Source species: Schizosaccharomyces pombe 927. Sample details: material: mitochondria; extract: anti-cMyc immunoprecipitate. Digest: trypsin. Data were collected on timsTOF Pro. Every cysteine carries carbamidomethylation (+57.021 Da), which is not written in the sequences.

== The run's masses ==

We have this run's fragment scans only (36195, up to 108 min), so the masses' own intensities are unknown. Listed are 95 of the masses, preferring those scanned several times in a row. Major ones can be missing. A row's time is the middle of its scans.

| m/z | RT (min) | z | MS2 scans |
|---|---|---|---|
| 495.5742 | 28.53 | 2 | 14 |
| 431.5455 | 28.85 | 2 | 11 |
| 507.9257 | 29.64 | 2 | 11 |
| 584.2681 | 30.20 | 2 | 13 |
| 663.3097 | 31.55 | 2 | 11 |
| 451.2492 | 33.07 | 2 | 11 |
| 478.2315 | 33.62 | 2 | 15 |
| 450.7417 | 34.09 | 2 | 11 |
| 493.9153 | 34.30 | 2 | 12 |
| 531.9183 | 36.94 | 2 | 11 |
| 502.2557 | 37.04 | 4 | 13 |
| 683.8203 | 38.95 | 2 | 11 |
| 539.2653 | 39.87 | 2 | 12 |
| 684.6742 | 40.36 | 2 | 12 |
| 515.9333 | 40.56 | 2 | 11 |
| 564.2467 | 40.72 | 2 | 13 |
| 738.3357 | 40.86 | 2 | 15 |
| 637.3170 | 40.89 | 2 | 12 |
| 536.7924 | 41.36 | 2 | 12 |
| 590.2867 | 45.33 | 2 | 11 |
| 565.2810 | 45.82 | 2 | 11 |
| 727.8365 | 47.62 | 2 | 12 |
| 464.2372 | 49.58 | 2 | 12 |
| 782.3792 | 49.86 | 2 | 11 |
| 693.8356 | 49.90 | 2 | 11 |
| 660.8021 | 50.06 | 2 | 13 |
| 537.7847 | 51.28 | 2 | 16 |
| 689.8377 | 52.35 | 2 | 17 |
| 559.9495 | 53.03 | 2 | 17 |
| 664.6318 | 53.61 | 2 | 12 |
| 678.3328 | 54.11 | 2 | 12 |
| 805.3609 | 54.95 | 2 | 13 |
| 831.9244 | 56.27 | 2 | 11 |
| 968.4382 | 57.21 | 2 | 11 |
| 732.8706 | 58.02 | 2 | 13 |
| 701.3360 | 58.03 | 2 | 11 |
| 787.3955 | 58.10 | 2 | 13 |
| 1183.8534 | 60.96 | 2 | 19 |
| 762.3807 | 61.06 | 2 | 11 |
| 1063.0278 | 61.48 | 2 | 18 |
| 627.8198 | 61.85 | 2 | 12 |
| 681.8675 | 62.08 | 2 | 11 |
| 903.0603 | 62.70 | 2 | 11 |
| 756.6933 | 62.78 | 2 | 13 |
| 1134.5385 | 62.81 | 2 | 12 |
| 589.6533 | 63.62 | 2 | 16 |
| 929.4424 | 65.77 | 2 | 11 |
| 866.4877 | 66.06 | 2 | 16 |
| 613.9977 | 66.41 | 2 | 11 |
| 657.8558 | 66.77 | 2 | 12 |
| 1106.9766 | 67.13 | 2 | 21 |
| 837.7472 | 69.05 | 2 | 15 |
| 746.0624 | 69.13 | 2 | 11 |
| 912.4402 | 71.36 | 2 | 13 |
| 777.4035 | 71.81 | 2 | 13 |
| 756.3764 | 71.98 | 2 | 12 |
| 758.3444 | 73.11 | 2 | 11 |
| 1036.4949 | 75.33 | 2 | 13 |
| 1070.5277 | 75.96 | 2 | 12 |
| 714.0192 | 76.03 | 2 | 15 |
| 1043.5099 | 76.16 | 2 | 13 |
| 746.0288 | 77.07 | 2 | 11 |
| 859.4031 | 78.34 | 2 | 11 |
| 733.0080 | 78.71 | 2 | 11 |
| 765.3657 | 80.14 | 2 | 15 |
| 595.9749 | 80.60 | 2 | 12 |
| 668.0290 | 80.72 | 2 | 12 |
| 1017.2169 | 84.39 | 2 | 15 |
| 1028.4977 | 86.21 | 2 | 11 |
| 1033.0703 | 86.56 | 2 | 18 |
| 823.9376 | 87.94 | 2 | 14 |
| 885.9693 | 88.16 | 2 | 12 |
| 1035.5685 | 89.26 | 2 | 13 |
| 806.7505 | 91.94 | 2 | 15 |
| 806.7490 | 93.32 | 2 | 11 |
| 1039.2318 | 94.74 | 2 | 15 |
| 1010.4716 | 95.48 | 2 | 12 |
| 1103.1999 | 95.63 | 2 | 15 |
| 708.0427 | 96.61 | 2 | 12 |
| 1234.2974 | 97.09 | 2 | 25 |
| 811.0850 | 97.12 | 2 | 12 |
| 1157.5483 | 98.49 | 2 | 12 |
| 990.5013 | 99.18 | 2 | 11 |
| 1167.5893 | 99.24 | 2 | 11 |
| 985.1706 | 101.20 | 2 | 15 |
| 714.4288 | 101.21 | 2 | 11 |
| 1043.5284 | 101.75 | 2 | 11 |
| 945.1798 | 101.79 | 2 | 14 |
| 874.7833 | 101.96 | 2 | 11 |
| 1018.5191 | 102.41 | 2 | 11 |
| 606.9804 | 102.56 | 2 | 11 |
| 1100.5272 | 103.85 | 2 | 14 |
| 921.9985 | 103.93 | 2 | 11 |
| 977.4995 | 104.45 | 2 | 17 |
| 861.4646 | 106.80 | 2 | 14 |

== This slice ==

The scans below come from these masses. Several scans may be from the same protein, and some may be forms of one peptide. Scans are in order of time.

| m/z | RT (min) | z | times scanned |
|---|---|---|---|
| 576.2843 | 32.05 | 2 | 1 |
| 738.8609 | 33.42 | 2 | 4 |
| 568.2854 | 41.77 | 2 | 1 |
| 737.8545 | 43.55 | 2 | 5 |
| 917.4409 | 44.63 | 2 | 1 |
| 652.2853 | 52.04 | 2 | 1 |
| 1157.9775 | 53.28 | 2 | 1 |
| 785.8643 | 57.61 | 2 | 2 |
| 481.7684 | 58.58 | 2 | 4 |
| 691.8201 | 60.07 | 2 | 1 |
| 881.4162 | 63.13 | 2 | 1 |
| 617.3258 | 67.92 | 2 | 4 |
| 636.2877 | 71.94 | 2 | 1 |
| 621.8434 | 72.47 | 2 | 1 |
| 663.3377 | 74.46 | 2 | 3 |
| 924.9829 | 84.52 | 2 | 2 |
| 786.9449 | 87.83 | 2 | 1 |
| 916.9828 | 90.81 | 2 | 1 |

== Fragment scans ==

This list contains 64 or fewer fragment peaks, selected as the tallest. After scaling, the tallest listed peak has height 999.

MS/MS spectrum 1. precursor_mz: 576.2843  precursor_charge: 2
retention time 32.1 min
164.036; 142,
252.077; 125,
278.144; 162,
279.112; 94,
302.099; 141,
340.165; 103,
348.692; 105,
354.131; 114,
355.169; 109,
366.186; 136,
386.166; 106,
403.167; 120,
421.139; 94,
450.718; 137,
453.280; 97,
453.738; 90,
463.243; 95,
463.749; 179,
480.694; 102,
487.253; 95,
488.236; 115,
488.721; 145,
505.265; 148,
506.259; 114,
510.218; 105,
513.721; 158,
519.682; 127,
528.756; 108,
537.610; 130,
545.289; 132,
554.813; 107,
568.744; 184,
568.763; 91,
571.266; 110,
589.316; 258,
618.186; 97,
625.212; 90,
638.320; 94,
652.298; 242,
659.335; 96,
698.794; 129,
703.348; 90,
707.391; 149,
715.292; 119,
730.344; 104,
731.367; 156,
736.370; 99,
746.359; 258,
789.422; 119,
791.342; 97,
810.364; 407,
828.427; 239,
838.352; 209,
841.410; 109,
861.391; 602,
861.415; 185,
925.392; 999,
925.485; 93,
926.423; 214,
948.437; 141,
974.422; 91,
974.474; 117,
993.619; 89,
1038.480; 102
Ranking: {"LIDSAM(+15.99)QTEK": 0.99}
Fragment matches:
| m/z | ion |
|---|---|
| 925.392 | y8 |
| 861.391 | y8-CH4SO |
| 810.364 | y7 |
| 652.298 | y5 |
| 505.265 | y4 |
| 974.474 | y9-CH4SO |
| 488.236 | y4-NH3 |
| 1038.480 | y9 |
| 659.335 | y6-CH4SO |
| 487.253 | y4-H2O |
| 421.139 | internal DSAM(+15.99) |

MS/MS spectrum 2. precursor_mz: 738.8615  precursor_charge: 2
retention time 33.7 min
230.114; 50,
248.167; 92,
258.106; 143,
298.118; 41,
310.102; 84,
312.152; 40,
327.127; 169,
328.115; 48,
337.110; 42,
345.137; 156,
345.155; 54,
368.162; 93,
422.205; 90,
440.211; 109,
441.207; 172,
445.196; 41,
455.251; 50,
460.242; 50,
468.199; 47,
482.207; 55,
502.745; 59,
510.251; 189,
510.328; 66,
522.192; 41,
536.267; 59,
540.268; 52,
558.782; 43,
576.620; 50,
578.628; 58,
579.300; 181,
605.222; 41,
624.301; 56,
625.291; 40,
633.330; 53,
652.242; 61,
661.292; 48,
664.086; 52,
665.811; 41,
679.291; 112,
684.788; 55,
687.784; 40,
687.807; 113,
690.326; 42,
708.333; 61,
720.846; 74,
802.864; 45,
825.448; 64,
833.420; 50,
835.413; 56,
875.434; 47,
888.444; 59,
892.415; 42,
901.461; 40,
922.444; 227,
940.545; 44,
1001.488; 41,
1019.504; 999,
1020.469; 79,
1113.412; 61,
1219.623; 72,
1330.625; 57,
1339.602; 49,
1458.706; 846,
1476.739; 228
Ranking: {"QESLPSQQTTETK": 0.99}
Fragment matches:
| m/z | ion |
|---|---|
| 1019.504 | y9 |
| 922.444 | y8 |
| 510.251 | y9++ |
| 579.300 | y5 |
| 441.207 | internal PSQQ |
| 327.127 | b3-H2O |
| 345.137 | b3 |
| 258.106 | b2 |
| 440.211 | b4-H2O |
| 1219.623 | y11 |
| 1330.625 | b12 |
| 624.301 | b6-H2O |
| 835.413 | y7 |
| 460.242 | y4-H2O |
| 230.114 | a2 |
| 328.115 | b3-NH3 |
| 690.326 | y6-NH3 |
| 1001.488 | y9-H2O |
| 625.291 | b6-NH3 |

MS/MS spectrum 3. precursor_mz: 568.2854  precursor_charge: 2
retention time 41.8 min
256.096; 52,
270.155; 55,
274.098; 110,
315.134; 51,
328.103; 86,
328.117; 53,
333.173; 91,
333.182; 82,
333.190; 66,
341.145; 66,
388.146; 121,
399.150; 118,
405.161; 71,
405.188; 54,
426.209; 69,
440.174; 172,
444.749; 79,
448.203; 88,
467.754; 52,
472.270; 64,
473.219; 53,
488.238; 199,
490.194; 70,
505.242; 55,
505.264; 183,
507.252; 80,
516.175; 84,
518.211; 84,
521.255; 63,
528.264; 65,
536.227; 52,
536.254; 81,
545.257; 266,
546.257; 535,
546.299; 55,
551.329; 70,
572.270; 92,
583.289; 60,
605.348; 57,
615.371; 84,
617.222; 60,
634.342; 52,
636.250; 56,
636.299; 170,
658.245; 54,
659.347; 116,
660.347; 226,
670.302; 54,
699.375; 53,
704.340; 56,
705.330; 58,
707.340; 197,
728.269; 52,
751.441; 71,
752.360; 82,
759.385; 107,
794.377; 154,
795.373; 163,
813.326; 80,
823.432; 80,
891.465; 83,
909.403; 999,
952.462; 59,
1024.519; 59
Relative to scan 1, the neutral mass is about 16.00 Da lighter. Recurring here: that scan's y4. Moved by the same mass: that scan's y5 to 636.299, y7 to 794.377, y8 to 909.403.
Ranking: {"LIDSAMQTEK": 0.99}
Fragment matches:
| m/z | ion |
|---|---|
| 909.403 | y8 |
| 488.238 | y4-NH3 |
| 707.340 | y6 |
| 505.264 | y4 |
| 636.299 | y5 |
| 794.377 | y7 |
| 759.385 | b7 |

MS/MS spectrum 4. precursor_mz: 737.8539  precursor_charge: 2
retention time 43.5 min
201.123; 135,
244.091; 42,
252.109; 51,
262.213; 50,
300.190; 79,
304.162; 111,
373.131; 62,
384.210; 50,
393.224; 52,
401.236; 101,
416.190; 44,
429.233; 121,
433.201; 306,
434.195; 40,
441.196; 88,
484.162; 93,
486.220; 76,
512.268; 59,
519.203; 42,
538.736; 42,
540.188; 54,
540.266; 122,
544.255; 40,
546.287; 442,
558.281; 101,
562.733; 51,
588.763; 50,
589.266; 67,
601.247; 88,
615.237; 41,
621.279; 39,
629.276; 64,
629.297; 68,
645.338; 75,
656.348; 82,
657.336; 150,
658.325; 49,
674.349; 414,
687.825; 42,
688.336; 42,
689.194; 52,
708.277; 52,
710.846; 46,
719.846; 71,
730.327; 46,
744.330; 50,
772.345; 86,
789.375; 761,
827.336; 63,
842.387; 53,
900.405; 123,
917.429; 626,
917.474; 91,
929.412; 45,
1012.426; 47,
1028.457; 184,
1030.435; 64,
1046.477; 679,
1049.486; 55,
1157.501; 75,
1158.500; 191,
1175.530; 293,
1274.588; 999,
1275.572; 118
Ranking: {"TVVEEQDQIEER": 0.99}
Fragment matches:
| m/z | ion |
|---|---|
| 1274.588 | y10 |
| 789.375 | y6 |
| 1046.477 | y8 |
| 917.429 | y7 |
| 546.287 | y4 |
| 674.349 | y5 |
| 433.201 | y3 |
| 1175.530 | y9 |
| 1158.500 | y9-NH3 |
| 1028.457 | y8-H2O |
| 201.123 | b2 |
| 900.405 | y7-NH3 |
| 540.266 | b5-H2O |
| 429.233 | b4 |
| 304.162 | y2 |
| 401.236 | a4 |
| 558.281 | b5 |
| 772.345 | y6-NH3 |
| 656.348 | y5-H2O |
| 300.190 | b3 |
| 486.220 | internal VEEQ |
| 1157.501 | y9-H2O |
| 629.276 | y10-NH3++ |
| 929.412 | b8 |
| 244.091 | internal QD |

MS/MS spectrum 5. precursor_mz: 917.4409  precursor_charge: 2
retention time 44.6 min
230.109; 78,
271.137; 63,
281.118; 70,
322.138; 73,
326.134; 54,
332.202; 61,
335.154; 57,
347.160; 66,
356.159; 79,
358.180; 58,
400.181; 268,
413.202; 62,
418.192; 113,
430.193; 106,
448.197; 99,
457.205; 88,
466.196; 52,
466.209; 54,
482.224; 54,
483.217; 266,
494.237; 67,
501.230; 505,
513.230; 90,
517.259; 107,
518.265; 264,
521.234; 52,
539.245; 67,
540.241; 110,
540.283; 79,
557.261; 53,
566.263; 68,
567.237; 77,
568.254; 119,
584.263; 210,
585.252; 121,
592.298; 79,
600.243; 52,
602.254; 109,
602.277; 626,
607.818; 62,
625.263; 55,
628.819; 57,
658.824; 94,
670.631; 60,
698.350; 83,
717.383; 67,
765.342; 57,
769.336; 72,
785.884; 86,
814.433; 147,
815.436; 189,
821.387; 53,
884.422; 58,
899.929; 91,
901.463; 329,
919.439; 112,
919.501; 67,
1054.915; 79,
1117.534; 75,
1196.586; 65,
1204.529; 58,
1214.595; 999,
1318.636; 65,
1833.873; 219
Ranking: {"SGTATTTPTDSPSIGESPK": 0.90}
Fragment matches:
| m/z | ion |
|---|---|
| 1214.595 | y12 |
| 602.277 | b7-H2O |
| 501.230 | b6-H2O |
| 901.463 | y9 |
| 400.181 | b5-H2O |
| 1833.873 | parent |
| 814.433 | y8 |
| 585.252 | internal PTDSPS |
| 418.192 | b5 |
| 517.259 | y5 |
| 785.884 | y16-H2O++ |
| 1117.534 | y11 |
| 717.383 | y7 |
| 1196.586 | y12-H2O |
| 884.422 | y9-NH3 |
| 1204.529 | b13 |

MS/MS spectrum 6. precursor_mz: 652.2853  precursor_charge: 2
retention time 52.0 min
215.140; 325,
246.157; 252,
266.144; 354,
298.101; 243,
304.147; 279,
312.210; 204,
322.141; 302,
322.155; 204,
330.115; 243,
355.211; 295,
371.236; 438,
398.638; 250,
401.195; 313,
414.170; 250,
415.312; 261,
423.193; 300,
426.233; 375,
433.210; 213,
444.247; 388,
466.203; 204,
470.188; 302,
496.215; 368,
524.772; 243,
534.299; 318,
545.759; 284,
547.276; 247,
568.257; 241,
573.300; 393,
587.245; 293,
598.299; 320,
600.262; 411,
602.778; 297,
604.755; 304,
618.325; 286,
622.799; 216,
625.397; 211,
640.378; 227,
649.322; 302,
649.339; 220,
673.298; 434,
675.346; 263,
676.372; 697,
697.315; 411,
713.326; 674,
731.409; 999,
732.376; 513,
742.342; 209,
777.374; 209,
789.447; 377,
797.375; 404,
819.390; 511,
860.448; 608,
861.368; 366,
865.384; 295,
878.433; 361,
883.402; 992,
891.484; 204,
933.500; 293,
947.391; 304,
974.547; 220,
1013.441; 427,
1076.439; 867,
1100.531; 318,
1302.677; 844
Ranking: {"NLESM(+15.99)DYLM(+15.99)R": 0.90}
Fragment matches:
| m/z | ion |
|---|---|
| 1076.439 | y8 |
| 713.326 | y5 |
| 371.236 | y3-CH4SO |
| 598.299 | y4 |
| 534.299 | y4-CH4SO |
| 947.391 | y7 |
| 322.155 | y2 |

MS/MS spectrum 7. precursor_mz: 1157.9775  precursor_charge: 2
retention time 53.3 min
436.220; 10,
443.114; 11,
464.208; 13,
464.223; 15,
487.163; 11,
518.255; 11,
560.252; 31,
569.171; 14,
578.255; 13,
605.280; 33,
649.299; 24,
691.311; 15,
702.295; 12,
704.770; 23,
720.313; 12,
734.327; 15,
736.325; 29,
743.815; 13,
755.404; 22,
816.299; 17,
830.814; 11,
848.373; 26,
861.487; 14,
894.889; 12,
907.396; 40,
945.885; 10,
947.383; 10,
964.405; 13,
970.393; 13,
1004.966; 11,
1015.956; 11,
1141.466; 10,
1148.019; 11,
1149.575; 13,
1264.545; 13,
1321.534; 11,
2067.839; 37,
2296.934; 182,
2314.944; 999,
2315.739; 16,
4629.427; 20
Ranking: {"FTQSNASGNSGWDDNESDIDR": 0.90}
Fragment matches:
| m/z | ion |
|---|---|
| 2314.944 | parent |
| 907.396 | b9 |
| 605.280 | y5 |
| 560.252 | b5-H2O |
| 736.325 | b7 |
| 848.373 | y7 |
| 649.299 | b6 |
| 734.327 | y6 |
| 464.208 | b4 |
| 578.255 | b5 |
| 1321.534 | y11 |
| 518.255 | y4 |
| 436.220 | a4 |

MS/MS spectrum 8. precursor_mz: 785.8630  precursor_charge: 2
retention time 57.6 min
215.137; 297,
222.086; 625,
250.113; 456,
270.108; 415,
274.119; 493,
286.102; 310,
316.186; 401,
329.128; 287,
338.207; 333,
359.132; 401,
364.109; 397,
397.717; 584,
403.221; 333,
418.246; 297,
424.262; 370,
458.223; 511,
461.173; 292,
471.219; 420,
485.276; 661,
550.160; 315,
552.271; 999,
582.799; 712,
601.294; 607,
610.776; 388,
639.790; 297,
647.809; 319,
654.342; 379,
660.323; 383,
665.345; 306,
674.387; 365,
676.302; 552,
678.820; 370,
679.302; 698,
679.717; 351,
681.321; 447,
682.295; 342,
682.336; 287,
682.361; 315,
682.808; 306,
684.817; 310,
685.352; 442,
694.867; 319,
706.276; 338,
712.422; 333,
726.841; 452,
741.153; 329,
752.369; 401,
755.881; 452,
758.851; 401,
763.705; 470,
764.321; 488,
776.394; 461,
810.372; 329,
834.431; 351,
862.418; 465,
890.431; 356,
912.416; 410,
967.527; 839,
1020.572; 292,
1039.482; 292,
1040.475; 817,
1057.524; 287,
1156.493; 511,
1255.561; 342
Ranking: {"TTLTDQTEEFTER": 0.99}
Fragment matches:
| m/z | ion |
|---|---|
| 552.271 | y4 |
| 676.302 | y11-NH3++ |
| 726.841 | y12-NH3++ |
| 681.321 | y5 |
| 316.186 | b3 |
| 660.323 | b6 |
| 1255.561 | y10 |
| 810.372 | y6 |
| 684.817 | y11++ |
| 1039.482 | y8 |

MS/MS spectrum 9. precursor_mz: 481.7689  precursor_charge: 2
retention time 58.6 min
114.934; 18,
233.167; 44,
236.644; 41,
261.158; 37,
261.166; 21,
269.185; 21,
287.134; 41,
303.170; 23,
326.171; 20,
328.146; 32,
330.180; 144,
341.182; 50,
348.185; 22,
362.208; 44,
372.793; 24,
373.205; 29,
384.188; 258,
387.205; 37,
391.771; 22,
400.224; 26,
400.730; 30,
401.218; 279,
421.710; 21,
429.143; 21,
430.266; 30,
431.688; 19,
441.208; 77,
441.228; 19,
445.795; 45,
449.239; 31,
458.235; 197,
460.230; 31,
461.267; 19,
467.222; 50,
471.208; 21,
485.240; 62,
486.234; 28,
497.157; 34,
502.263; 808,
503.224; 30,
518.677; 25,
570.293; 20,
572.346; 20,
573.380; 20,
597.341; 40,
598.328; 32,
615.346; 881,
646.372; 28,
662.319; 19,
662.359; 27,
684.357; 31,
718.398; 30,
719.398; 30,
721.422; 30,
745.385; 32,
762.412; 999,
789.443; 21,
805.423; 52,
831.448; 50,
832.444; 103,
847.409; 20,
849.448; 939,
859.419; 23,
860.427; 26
Ranking: {"IMGLSSLNK": 0.35, "LWTLSTNK": 0.05}
The evidence is split between these peptides.
Fragment matches for the leading candidate:
| m/z | ion |
|---|---|
| 849.448 | y8 |
| 502.263 | b5 |
| 831.448 | y8-H2O |
| 261.158 | y2 |
| 684.357 | b7-H2O |
| 718.398 | y7 |
| 461.267 | y4 |

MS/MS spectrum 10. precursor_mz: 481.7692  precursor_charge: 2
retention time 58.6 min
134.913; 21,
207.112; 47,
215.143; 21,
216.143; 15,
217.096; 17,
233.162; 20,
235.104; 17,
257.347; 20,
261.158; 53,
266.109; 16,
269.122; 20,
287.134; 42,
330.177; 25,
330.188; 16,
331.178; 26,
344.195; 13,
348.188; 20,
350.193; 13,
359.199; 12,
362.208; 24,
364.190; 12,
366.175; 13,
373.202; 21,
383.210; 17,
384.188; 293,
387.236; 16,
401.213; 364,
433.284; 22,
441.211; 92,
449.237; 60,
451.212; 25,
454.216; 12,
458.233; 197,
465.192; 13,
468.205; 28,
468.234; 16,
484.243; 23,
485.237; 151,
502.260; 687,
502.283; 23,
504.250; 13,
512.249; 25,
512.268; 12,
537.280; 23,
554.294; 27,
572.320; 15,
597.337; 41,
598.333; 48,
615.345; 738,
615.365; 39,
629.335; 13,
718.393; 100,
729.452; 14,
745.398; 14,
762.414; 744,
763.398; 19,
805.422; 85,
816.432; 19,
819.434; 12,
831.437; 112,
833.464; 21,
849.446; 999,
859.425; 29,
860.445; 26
Ranking: {"IMGLSSLNK": 0.35, "LWTLSTNK": 0.30}
The evidence is split between these peptides.
Fragment matches for the leading candidate:
| m/z | ion |
|---|---|
| 849.446 | y8 |
| 502.260 | b5 |
| 831.437 | y8-H2O |
| 261.158 | y2 |
| 816.432 | b8 |

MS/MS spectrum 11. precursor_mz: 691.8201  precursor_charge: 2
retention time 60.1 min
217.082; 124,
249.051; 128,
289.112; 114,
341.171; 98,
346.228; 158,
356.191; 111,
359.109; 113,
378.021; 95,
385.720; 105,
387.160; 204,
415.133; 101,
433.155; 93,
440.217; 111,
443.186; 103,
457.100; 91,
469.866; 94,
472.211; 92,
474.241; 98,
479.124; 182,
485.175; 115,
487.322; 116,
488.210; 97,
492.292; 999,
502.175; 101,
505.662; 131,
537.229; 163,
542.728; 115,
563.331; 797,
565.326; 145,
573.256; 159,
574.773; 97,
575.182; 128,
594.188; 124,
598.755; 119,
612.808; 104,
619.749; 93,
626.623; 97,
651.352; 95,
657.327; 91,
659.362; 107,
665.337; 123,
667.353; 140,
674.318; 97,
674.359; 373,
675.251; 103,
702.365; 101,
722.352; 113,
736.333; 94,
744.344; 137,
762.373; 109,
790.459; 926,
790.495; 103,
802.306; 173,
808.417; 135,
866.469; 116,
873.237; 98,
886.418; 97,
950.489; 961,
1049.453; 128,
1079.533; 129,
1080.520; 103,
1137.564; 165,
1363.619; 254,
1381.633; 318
Ranking: {"TDSECVQAFGLR": 0.99}
Fragment matches:
| m/z | ion |
|---|---|
| 492.292 | y4 |
| 950.489 | y8 |
| 790.459 | y7 |
| 563.331 | y5 |
| 674.359 | y6-NH3 |
| 802.306 | b7-H2O |
| 1079.533 | y9 |
| 575.182 | b5-H2O |
| 217.082 | b2 |
| 433.155 | b4 |

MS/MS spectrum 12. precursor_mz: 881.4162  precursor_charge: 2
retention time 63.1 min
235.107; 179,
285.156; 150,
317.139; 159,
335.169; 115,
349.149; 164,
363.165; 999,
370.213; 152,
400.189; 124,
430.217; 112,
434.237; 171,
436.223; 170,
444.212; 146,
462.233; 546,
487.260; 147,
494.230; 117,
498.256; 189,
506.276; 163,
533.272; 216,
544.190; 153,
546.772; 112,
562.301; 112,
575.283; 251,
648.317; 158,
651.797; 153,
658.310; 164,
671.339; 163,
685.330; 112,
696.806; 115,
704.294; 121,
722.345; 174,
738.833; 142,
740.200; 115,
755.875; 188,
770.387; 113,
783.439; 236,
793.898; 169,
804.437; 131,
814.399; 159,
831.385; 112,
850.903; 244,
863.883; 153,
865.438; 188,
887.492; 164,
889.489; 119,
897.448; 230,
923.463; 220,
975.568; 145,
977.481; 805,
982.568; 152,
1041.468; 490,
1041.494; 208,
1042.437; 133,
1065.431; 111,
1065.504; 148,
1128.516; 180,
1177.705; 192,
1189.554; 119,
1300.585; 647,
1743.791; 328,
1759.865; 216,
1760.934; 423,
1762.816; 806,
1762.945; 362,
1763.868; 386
Ranking: {"AYQVATSPQLM(+15.99)DFM(+15.99)K": 0.90}
Fragment matches:
| m/z | ion |
|---|---|
| 363.165 | b3 |
| 1300.585 | y11 |
| 462.233 | b4 |
| 1041.468 | y8 |
| 533.272 | b5 |
| 1128.516 | y9 |
| 235.107 | b2 |
| 434.237 | a4 |
| 1189.554 | b11-NH3 |
| 335.169 | a3 |

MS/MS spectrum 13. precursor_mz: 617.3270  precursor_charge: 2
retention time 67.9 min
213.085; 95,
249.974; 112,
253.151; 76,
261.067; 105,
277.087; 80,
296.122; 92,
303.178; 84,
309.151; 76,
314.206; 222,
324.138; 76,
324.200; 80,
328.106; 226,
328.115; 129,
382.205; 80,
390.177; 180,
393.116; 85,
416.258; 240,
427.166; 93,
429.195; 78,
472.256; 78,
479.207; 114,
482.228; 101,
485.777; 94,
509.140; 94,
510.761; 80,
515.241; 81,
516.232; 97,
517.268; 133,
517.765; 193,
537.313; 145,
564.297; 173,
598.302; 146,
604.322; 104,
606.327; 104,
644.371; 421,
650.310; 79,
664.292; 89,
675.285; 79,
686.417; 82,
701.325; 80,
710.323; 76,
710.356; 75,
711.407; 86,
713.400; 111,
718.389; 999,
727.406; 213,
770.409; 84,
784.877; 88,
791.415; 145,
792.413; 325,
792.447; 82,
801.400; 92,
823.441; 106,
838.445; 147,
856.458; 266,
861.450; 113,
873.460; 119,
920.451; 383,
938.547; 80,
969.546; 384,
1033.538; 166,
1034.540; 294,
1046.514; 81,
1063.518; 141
Ranking: {"TVLEM(+15.99)LDLQR": 0.99}
Fragment matches:
| m/z | ion |
|---|---|
| 644.371 | y5 |
| 920.451 | y7 |
| 416.258 | y3 |
| 314.206 | b3 |
| 727.406 | y6-CH4SO |
| 1033.538 | y8 |
| 791.415 | y6 |
| 517.268 | y8++ |
| 303.178 | y2 |

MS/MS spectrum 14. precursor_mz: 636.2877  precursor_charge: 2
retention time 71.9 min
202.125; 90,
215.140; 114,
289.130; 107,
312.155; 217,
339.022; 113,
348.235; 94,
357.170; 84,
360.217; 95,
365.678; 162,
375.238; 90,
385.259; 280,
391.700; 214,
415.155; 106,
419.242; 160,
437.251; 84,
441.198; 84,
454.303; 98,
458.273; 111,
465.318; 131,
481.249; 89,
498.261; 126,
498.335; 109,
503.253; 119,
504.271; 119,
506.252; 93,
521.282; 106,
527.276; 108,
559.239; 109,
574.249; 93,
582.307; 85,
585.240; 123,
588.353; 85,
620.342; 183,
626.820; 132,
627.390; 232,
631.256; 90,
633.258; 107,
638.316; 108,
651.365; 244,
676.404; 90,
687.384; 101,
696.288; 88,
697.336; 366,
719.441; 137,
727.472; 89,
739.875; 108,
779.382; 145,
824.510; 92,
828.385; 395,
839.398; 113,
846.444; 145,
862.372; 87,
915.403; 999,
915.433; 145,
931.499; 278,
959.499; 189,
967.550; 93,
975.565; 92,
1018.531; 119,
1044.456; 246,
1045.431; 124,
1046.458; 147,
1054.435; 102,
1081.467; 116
Ranking: {"NLESMDYLMR": 0.99}
Fragment matches:
| m/z | ion |
|---|---|
| 915.403 | y7 |
| 828.385 | y6 |
| 697.336 | y5 |
| 1044.456 | y8 |
| 419.242 | y3 |
| 289.130 | y2-NH3 |
| 582.307 | y4 |
| 357.170 | b3 |

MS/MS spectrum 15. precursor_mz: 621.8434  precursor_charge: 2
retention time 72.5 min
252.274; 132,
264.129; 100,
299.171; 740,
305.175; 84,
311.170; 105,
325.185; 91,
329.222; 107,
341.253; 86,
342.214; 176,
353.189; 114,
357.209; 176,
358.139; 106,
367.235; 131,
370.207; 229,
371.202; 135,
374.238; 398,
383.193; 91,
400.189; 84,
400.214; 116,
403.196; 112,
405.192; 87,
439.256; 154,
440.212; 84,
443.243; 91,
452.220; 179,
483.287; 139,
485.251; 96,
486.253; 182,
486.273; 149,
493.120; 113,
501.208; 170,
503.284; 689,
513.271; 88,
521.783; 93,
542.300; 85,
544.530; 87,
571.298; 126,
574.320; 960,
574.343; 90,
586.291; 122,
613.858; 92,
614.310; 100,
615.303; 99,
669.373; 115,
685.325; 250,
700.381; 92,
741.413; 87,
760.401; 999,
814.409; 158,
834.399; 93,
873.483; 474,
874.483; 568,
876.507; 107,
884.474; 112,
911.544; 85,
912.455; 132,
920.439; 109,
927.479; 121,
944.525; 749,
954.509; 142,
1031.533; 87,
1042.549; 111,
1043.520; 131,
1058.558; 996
Ranking: {"AINALWAENLK": 0.99}
Fragment matches:
| m/z | ion |
|---|---|
| 760.401 | y6 |
| 1058.558 | y9 |
| 574.320 | y5 |
| 944.525 | y8 |
| 299.171 | b3 |
| 503.284 | y4 |
| 873.483 | y7 |
| 374.238 | y3 |
| 370.207 | b4 |
| 486.253 | y4-NH3 |
| 342.214 | a4 |
| 357.209 | y3-NH3 |
| 501.208 | internal WAEN |
| 483.287 | b5 |
| 927.479 | y8-NH3 |
| 669.373 | b6 |
| 353.189 | b4-NH3 |
| 485.251 | internal NALW |

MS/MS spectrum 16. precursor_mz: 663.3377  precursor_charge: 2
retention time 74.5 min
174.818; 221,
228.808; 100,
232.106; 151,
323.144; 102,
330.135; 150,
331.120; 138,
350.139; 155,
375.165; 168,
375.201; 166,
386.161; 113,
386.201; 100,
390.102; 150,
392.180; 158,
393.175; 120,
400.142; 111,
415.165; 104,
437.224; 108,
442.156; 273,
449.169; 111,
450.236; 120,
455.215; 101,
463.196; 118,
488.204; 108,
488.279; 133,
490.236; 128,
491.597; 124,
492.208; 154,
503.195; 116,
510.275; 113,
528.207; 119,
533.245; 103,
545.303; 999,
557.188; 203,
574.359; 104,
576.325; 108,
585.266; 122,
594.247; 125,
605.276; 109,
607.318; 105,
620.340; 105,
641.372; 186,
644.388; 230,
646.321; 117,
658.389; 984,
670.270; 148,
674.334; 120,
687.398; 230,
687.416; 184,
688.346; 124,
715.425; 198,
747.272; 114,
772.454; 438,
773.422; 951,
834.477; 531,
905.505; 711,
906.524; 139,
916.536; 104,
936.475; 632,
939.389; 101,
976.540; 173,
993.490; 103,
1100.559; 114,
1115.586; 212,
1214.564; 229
Ranking: {"ADYAAFQADILK": 0.90}
Fragment matches:
| m/z | ion |
|---|---|
| 905.505 | y8 |
| 834.477 | y7 |
| 687.398 | y6 |
| 976.540 | y9 |
| 350.139 | b3 |
| 492.208 | b5 |
Likely co-fragmented peptide: LDYYDLGIEAR (2+), giving y3 375.201, b3 392.180, y4 488.279, y5 545.303, y6 658.389, b5 670.270, y8 936.475, y10 1214.564

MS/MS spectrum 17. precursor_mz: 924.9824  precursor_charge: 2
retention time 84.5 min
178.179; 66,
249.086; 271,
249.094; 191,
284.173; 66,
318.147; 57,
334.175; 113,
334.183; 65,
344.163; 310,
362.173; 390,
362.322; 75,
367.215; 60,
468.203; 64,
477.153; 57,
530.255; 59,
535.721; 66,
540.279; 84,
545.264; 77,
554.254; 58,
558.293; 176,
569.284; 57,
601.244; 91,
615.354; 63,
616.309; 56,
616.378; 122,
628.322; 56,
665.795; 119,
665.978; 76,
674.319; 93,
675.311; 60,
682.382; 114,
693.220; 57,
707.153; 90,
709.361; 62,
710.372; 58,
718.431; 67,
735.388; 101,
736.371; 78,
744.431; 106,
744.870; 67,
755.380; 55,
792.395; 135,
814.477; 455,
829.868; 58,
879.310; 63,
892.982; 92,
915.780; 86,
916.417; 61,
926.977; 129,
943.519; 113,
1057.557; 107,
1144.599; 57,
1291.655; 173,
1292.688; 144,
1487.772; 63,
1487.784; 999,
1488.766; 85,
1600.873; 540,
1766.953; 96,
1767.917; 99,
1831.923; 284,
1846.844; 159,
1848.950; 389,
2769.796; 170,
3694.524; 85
Ranking: {"M(+15.99)TLPVSFNEPTSLLQR": 0.90}
Fragment matches:
| m/z | ion |
|---|---|
| 1487.784 | y13 |
| 1600.873 | y14 |
| 814.477 | y7 |
| 362.173 | b3 |
| 1848.950 | parent |
| 344.163 | b3-H2O |
| 249.094 | b2 |
| 558.293 | b5 |
| 1291.655 | y11 |
| 792.395 | b7 |
| 616.378 | y5 |
| 334.175 | internal VSF |
| 943.519 | y8 |
| 1057.557 | y9 |
| 735.388 | y13-H2O++ |
| 892.982 | parent-CH4SO++ |
| 540.279 | b5-H2O |
| 334.183 | a3 |

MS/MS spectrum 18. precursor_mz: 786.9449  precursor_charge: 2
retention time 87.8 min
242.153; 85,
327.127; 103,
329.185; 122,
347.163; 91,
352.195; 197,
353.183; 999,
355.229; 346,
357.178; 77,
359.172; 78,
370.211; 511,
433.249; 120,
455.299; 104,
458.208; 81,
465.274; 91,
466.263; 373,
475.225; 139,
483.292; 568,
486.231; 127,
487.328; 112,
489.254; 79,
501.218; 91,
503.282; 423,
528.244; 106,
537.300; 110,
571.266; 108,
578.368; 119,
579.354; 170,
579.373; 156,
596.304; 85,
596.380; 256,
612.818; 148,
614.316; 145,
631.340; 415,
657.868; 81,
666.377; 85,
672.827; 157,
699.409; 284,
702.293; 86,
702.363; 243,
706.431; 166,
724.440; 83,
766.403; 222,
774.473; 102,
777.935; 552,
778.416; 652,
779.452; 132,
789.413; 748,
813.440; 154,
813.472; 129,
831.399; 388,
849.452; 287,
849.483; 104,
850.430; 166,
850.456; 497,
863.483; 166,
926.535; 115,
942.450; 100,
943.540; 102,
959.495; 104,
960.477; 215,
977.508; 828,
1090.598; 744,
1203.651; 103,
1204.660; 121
Ranking: {"QLQLLQAFQAGDIK": 0.99}
Fragment matches:
| m/z | ion |
|---|---|
| 353.183 | b3-NH3 |
| 977.508 | y9 |
| 1090.598 | y10 |
| 778.416 | y7 |
| 483.292 | b4 |
| 777.935 | parent-H2O++ |
| 370.211 | b3 |
| 503.282 | y5 |
| 631.340 | y6 |
| 466.263 | b4-NH3 |
| 849.452 | y8 |
| 596.380 | b5 |
| 960.477 | y9-NH3 |
| 352.195 | b3-H2O |
| 579.354 | b5-NH3 |
| 706.431 | b6-H2O |
| 614.316 | y6-NH3 |
| 1204.660 | y11 isotope |
| 578.368 | b5-H2O |
| 959.495 | y9-H2O |
| 455.299 | a4 |
| 1203.651 | y11 |
| 465.274 | b4-H2O |
| 242.153 | b2 |
| 666.377 | y12++ |
| 724.440 | b6 |
| 657.868 | y12-NH3++ |
| 489.254 | y9++ |
Likely co-fragmented peptide: DLQQYINPDNILK (2+), giving b3 357.178, y4 487.328, y6 699.409, y8 926.535

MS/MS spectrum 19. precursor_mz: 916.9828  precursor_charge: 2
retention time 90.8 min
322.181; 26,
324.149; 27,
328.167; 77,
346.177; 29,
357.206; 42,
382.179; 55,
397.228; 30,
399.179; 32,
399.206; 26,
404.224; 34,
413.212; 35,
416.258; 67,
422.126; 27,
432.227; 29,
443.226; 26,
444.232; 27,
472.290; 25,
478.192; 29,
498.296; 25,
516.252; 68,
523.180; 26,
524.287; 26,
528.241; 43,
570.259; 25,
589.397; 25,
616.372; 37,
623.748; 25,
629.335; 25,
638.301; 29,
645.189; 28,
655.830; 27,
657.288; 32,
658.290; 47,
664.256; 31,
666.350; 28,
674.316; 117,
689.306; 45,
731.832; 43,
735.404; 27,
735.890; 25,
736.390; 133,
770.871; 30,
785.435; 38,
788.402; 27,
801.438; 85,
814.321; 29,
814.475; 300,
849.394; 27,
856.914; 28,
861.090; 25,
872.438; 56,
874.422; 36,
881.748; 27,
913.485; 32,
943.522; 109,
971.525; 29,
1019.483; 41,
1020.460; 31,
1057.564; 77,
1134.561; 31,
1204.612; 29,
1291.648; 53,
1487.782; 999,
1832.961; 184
Compared with scan 17, the neutral mass is about 16.00 Da lighter. Shared peaks include scan 17's y5, y7, y8, y9, y11 and y13. Shifted by that mass: that scan's b3 to 346.177.
Ranking: {"MTLPVSFNEPTSLLQR": 0.99}
Fragment matches:
| m/z | ion |
|---|---|
| 1487.782 | y13 |
| 814.475 | y7 |
| 943.522 | y8 |
| 328.167 | b3-H2O |
| 1057.564 | y9 |
| 416.258 | y3 |
| 872.438 | b8-H2O |
| 1291.648 | y11 |
| 1019.483 | b9 |
| 616.372 | y5 |
| 346.177 | b3 |
| 1204.612 | y10 |
| 478.192 | internal SFNE |
| 735.404 | y13-H2O++ |
| 443.226 | b4 |
| 524.287 | b5-H2O |
| 735.890 | y13-NH3++ |
| 629.335 | b6 |

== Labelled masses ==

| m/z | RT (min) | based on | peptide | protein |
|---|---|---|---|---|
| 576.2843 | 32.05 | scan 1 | LIDSAM(+15.99)QTEK | SPBC2F12.05c |
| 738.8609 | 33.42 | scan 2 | QESLPSQQTTETK | SPBC2F12.05c |
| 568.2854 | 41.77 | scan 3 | LIDSAMQTEK | SPBC2F12.05c |
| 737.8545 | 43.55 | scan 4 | TVVEEQDQIEER | SPBC2F12.05c |
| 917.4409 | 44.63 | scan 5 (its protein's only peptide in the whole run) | SGTATTTPTDSPSIGESPK | set2 (rests on one peptide) |
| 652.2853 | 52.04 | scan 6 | NLESM(+15.99)DYLM(+15.99)R | SPBC2F12.05c |
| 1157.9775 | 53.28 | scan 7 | FTQSNASGNSGWDDNESDIDR | SPBC2F12.05c |
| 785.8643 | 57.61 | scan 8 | TTLTDQTEEFTER | SPBC2F12.05c |
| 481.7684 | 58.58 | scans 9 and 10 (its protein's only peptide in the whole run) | IMGLSSLNK (only a guess) | inp2, if the peptide is right (rests on one peptide) |
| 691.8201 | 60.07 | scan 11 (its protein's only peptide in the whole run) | TDSECVQAFGLR | rps2402 (rests on one peptide) |
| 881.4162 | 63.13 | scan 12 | AYQVATSPQLM(+15.99)DFM(+15.99)K | SPBC2F12.05c |
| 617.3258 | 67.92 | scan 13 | TVLEM(+15.99)LDLQR | SPBC2F12.05c |
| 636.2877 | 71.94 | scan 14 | NLESMDYLMR | SPBC2F12.05c |
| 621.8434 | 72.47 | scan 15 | AINALWAENLK | SPBC2F12.05c |
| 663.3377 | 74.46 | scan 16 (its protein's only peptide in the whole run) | ADYAAFQADILK | SPAC3A12.13c (rests on one peptide) |
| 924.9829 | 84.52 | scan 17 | M(+15.99)TLPVSFNEPTSLLQR | SPBC2F12.05c |
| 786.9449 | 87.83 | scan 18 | QLQLLQAFQAGDIK | SPBC2F12.05c |
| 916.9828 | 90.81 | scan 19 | MTLPVSFNEPTSLLQR | SPBC2F12.05c |

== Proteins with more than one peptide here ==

- Scans 1, 2, 3, 4, 6, 7, 8, 12, 13, 14, 15, 17, 18 and 19: 11 peptides of Oxysterol-binding protein homolog C2F12.05c (SPBC2F12.05c, O14340). These scans cover residues 28-41, 126-140, 162-171, 378-398, 424-433, 457-466, 481-503, 629-641, 693-705 and 953-968 of its 1310 residues.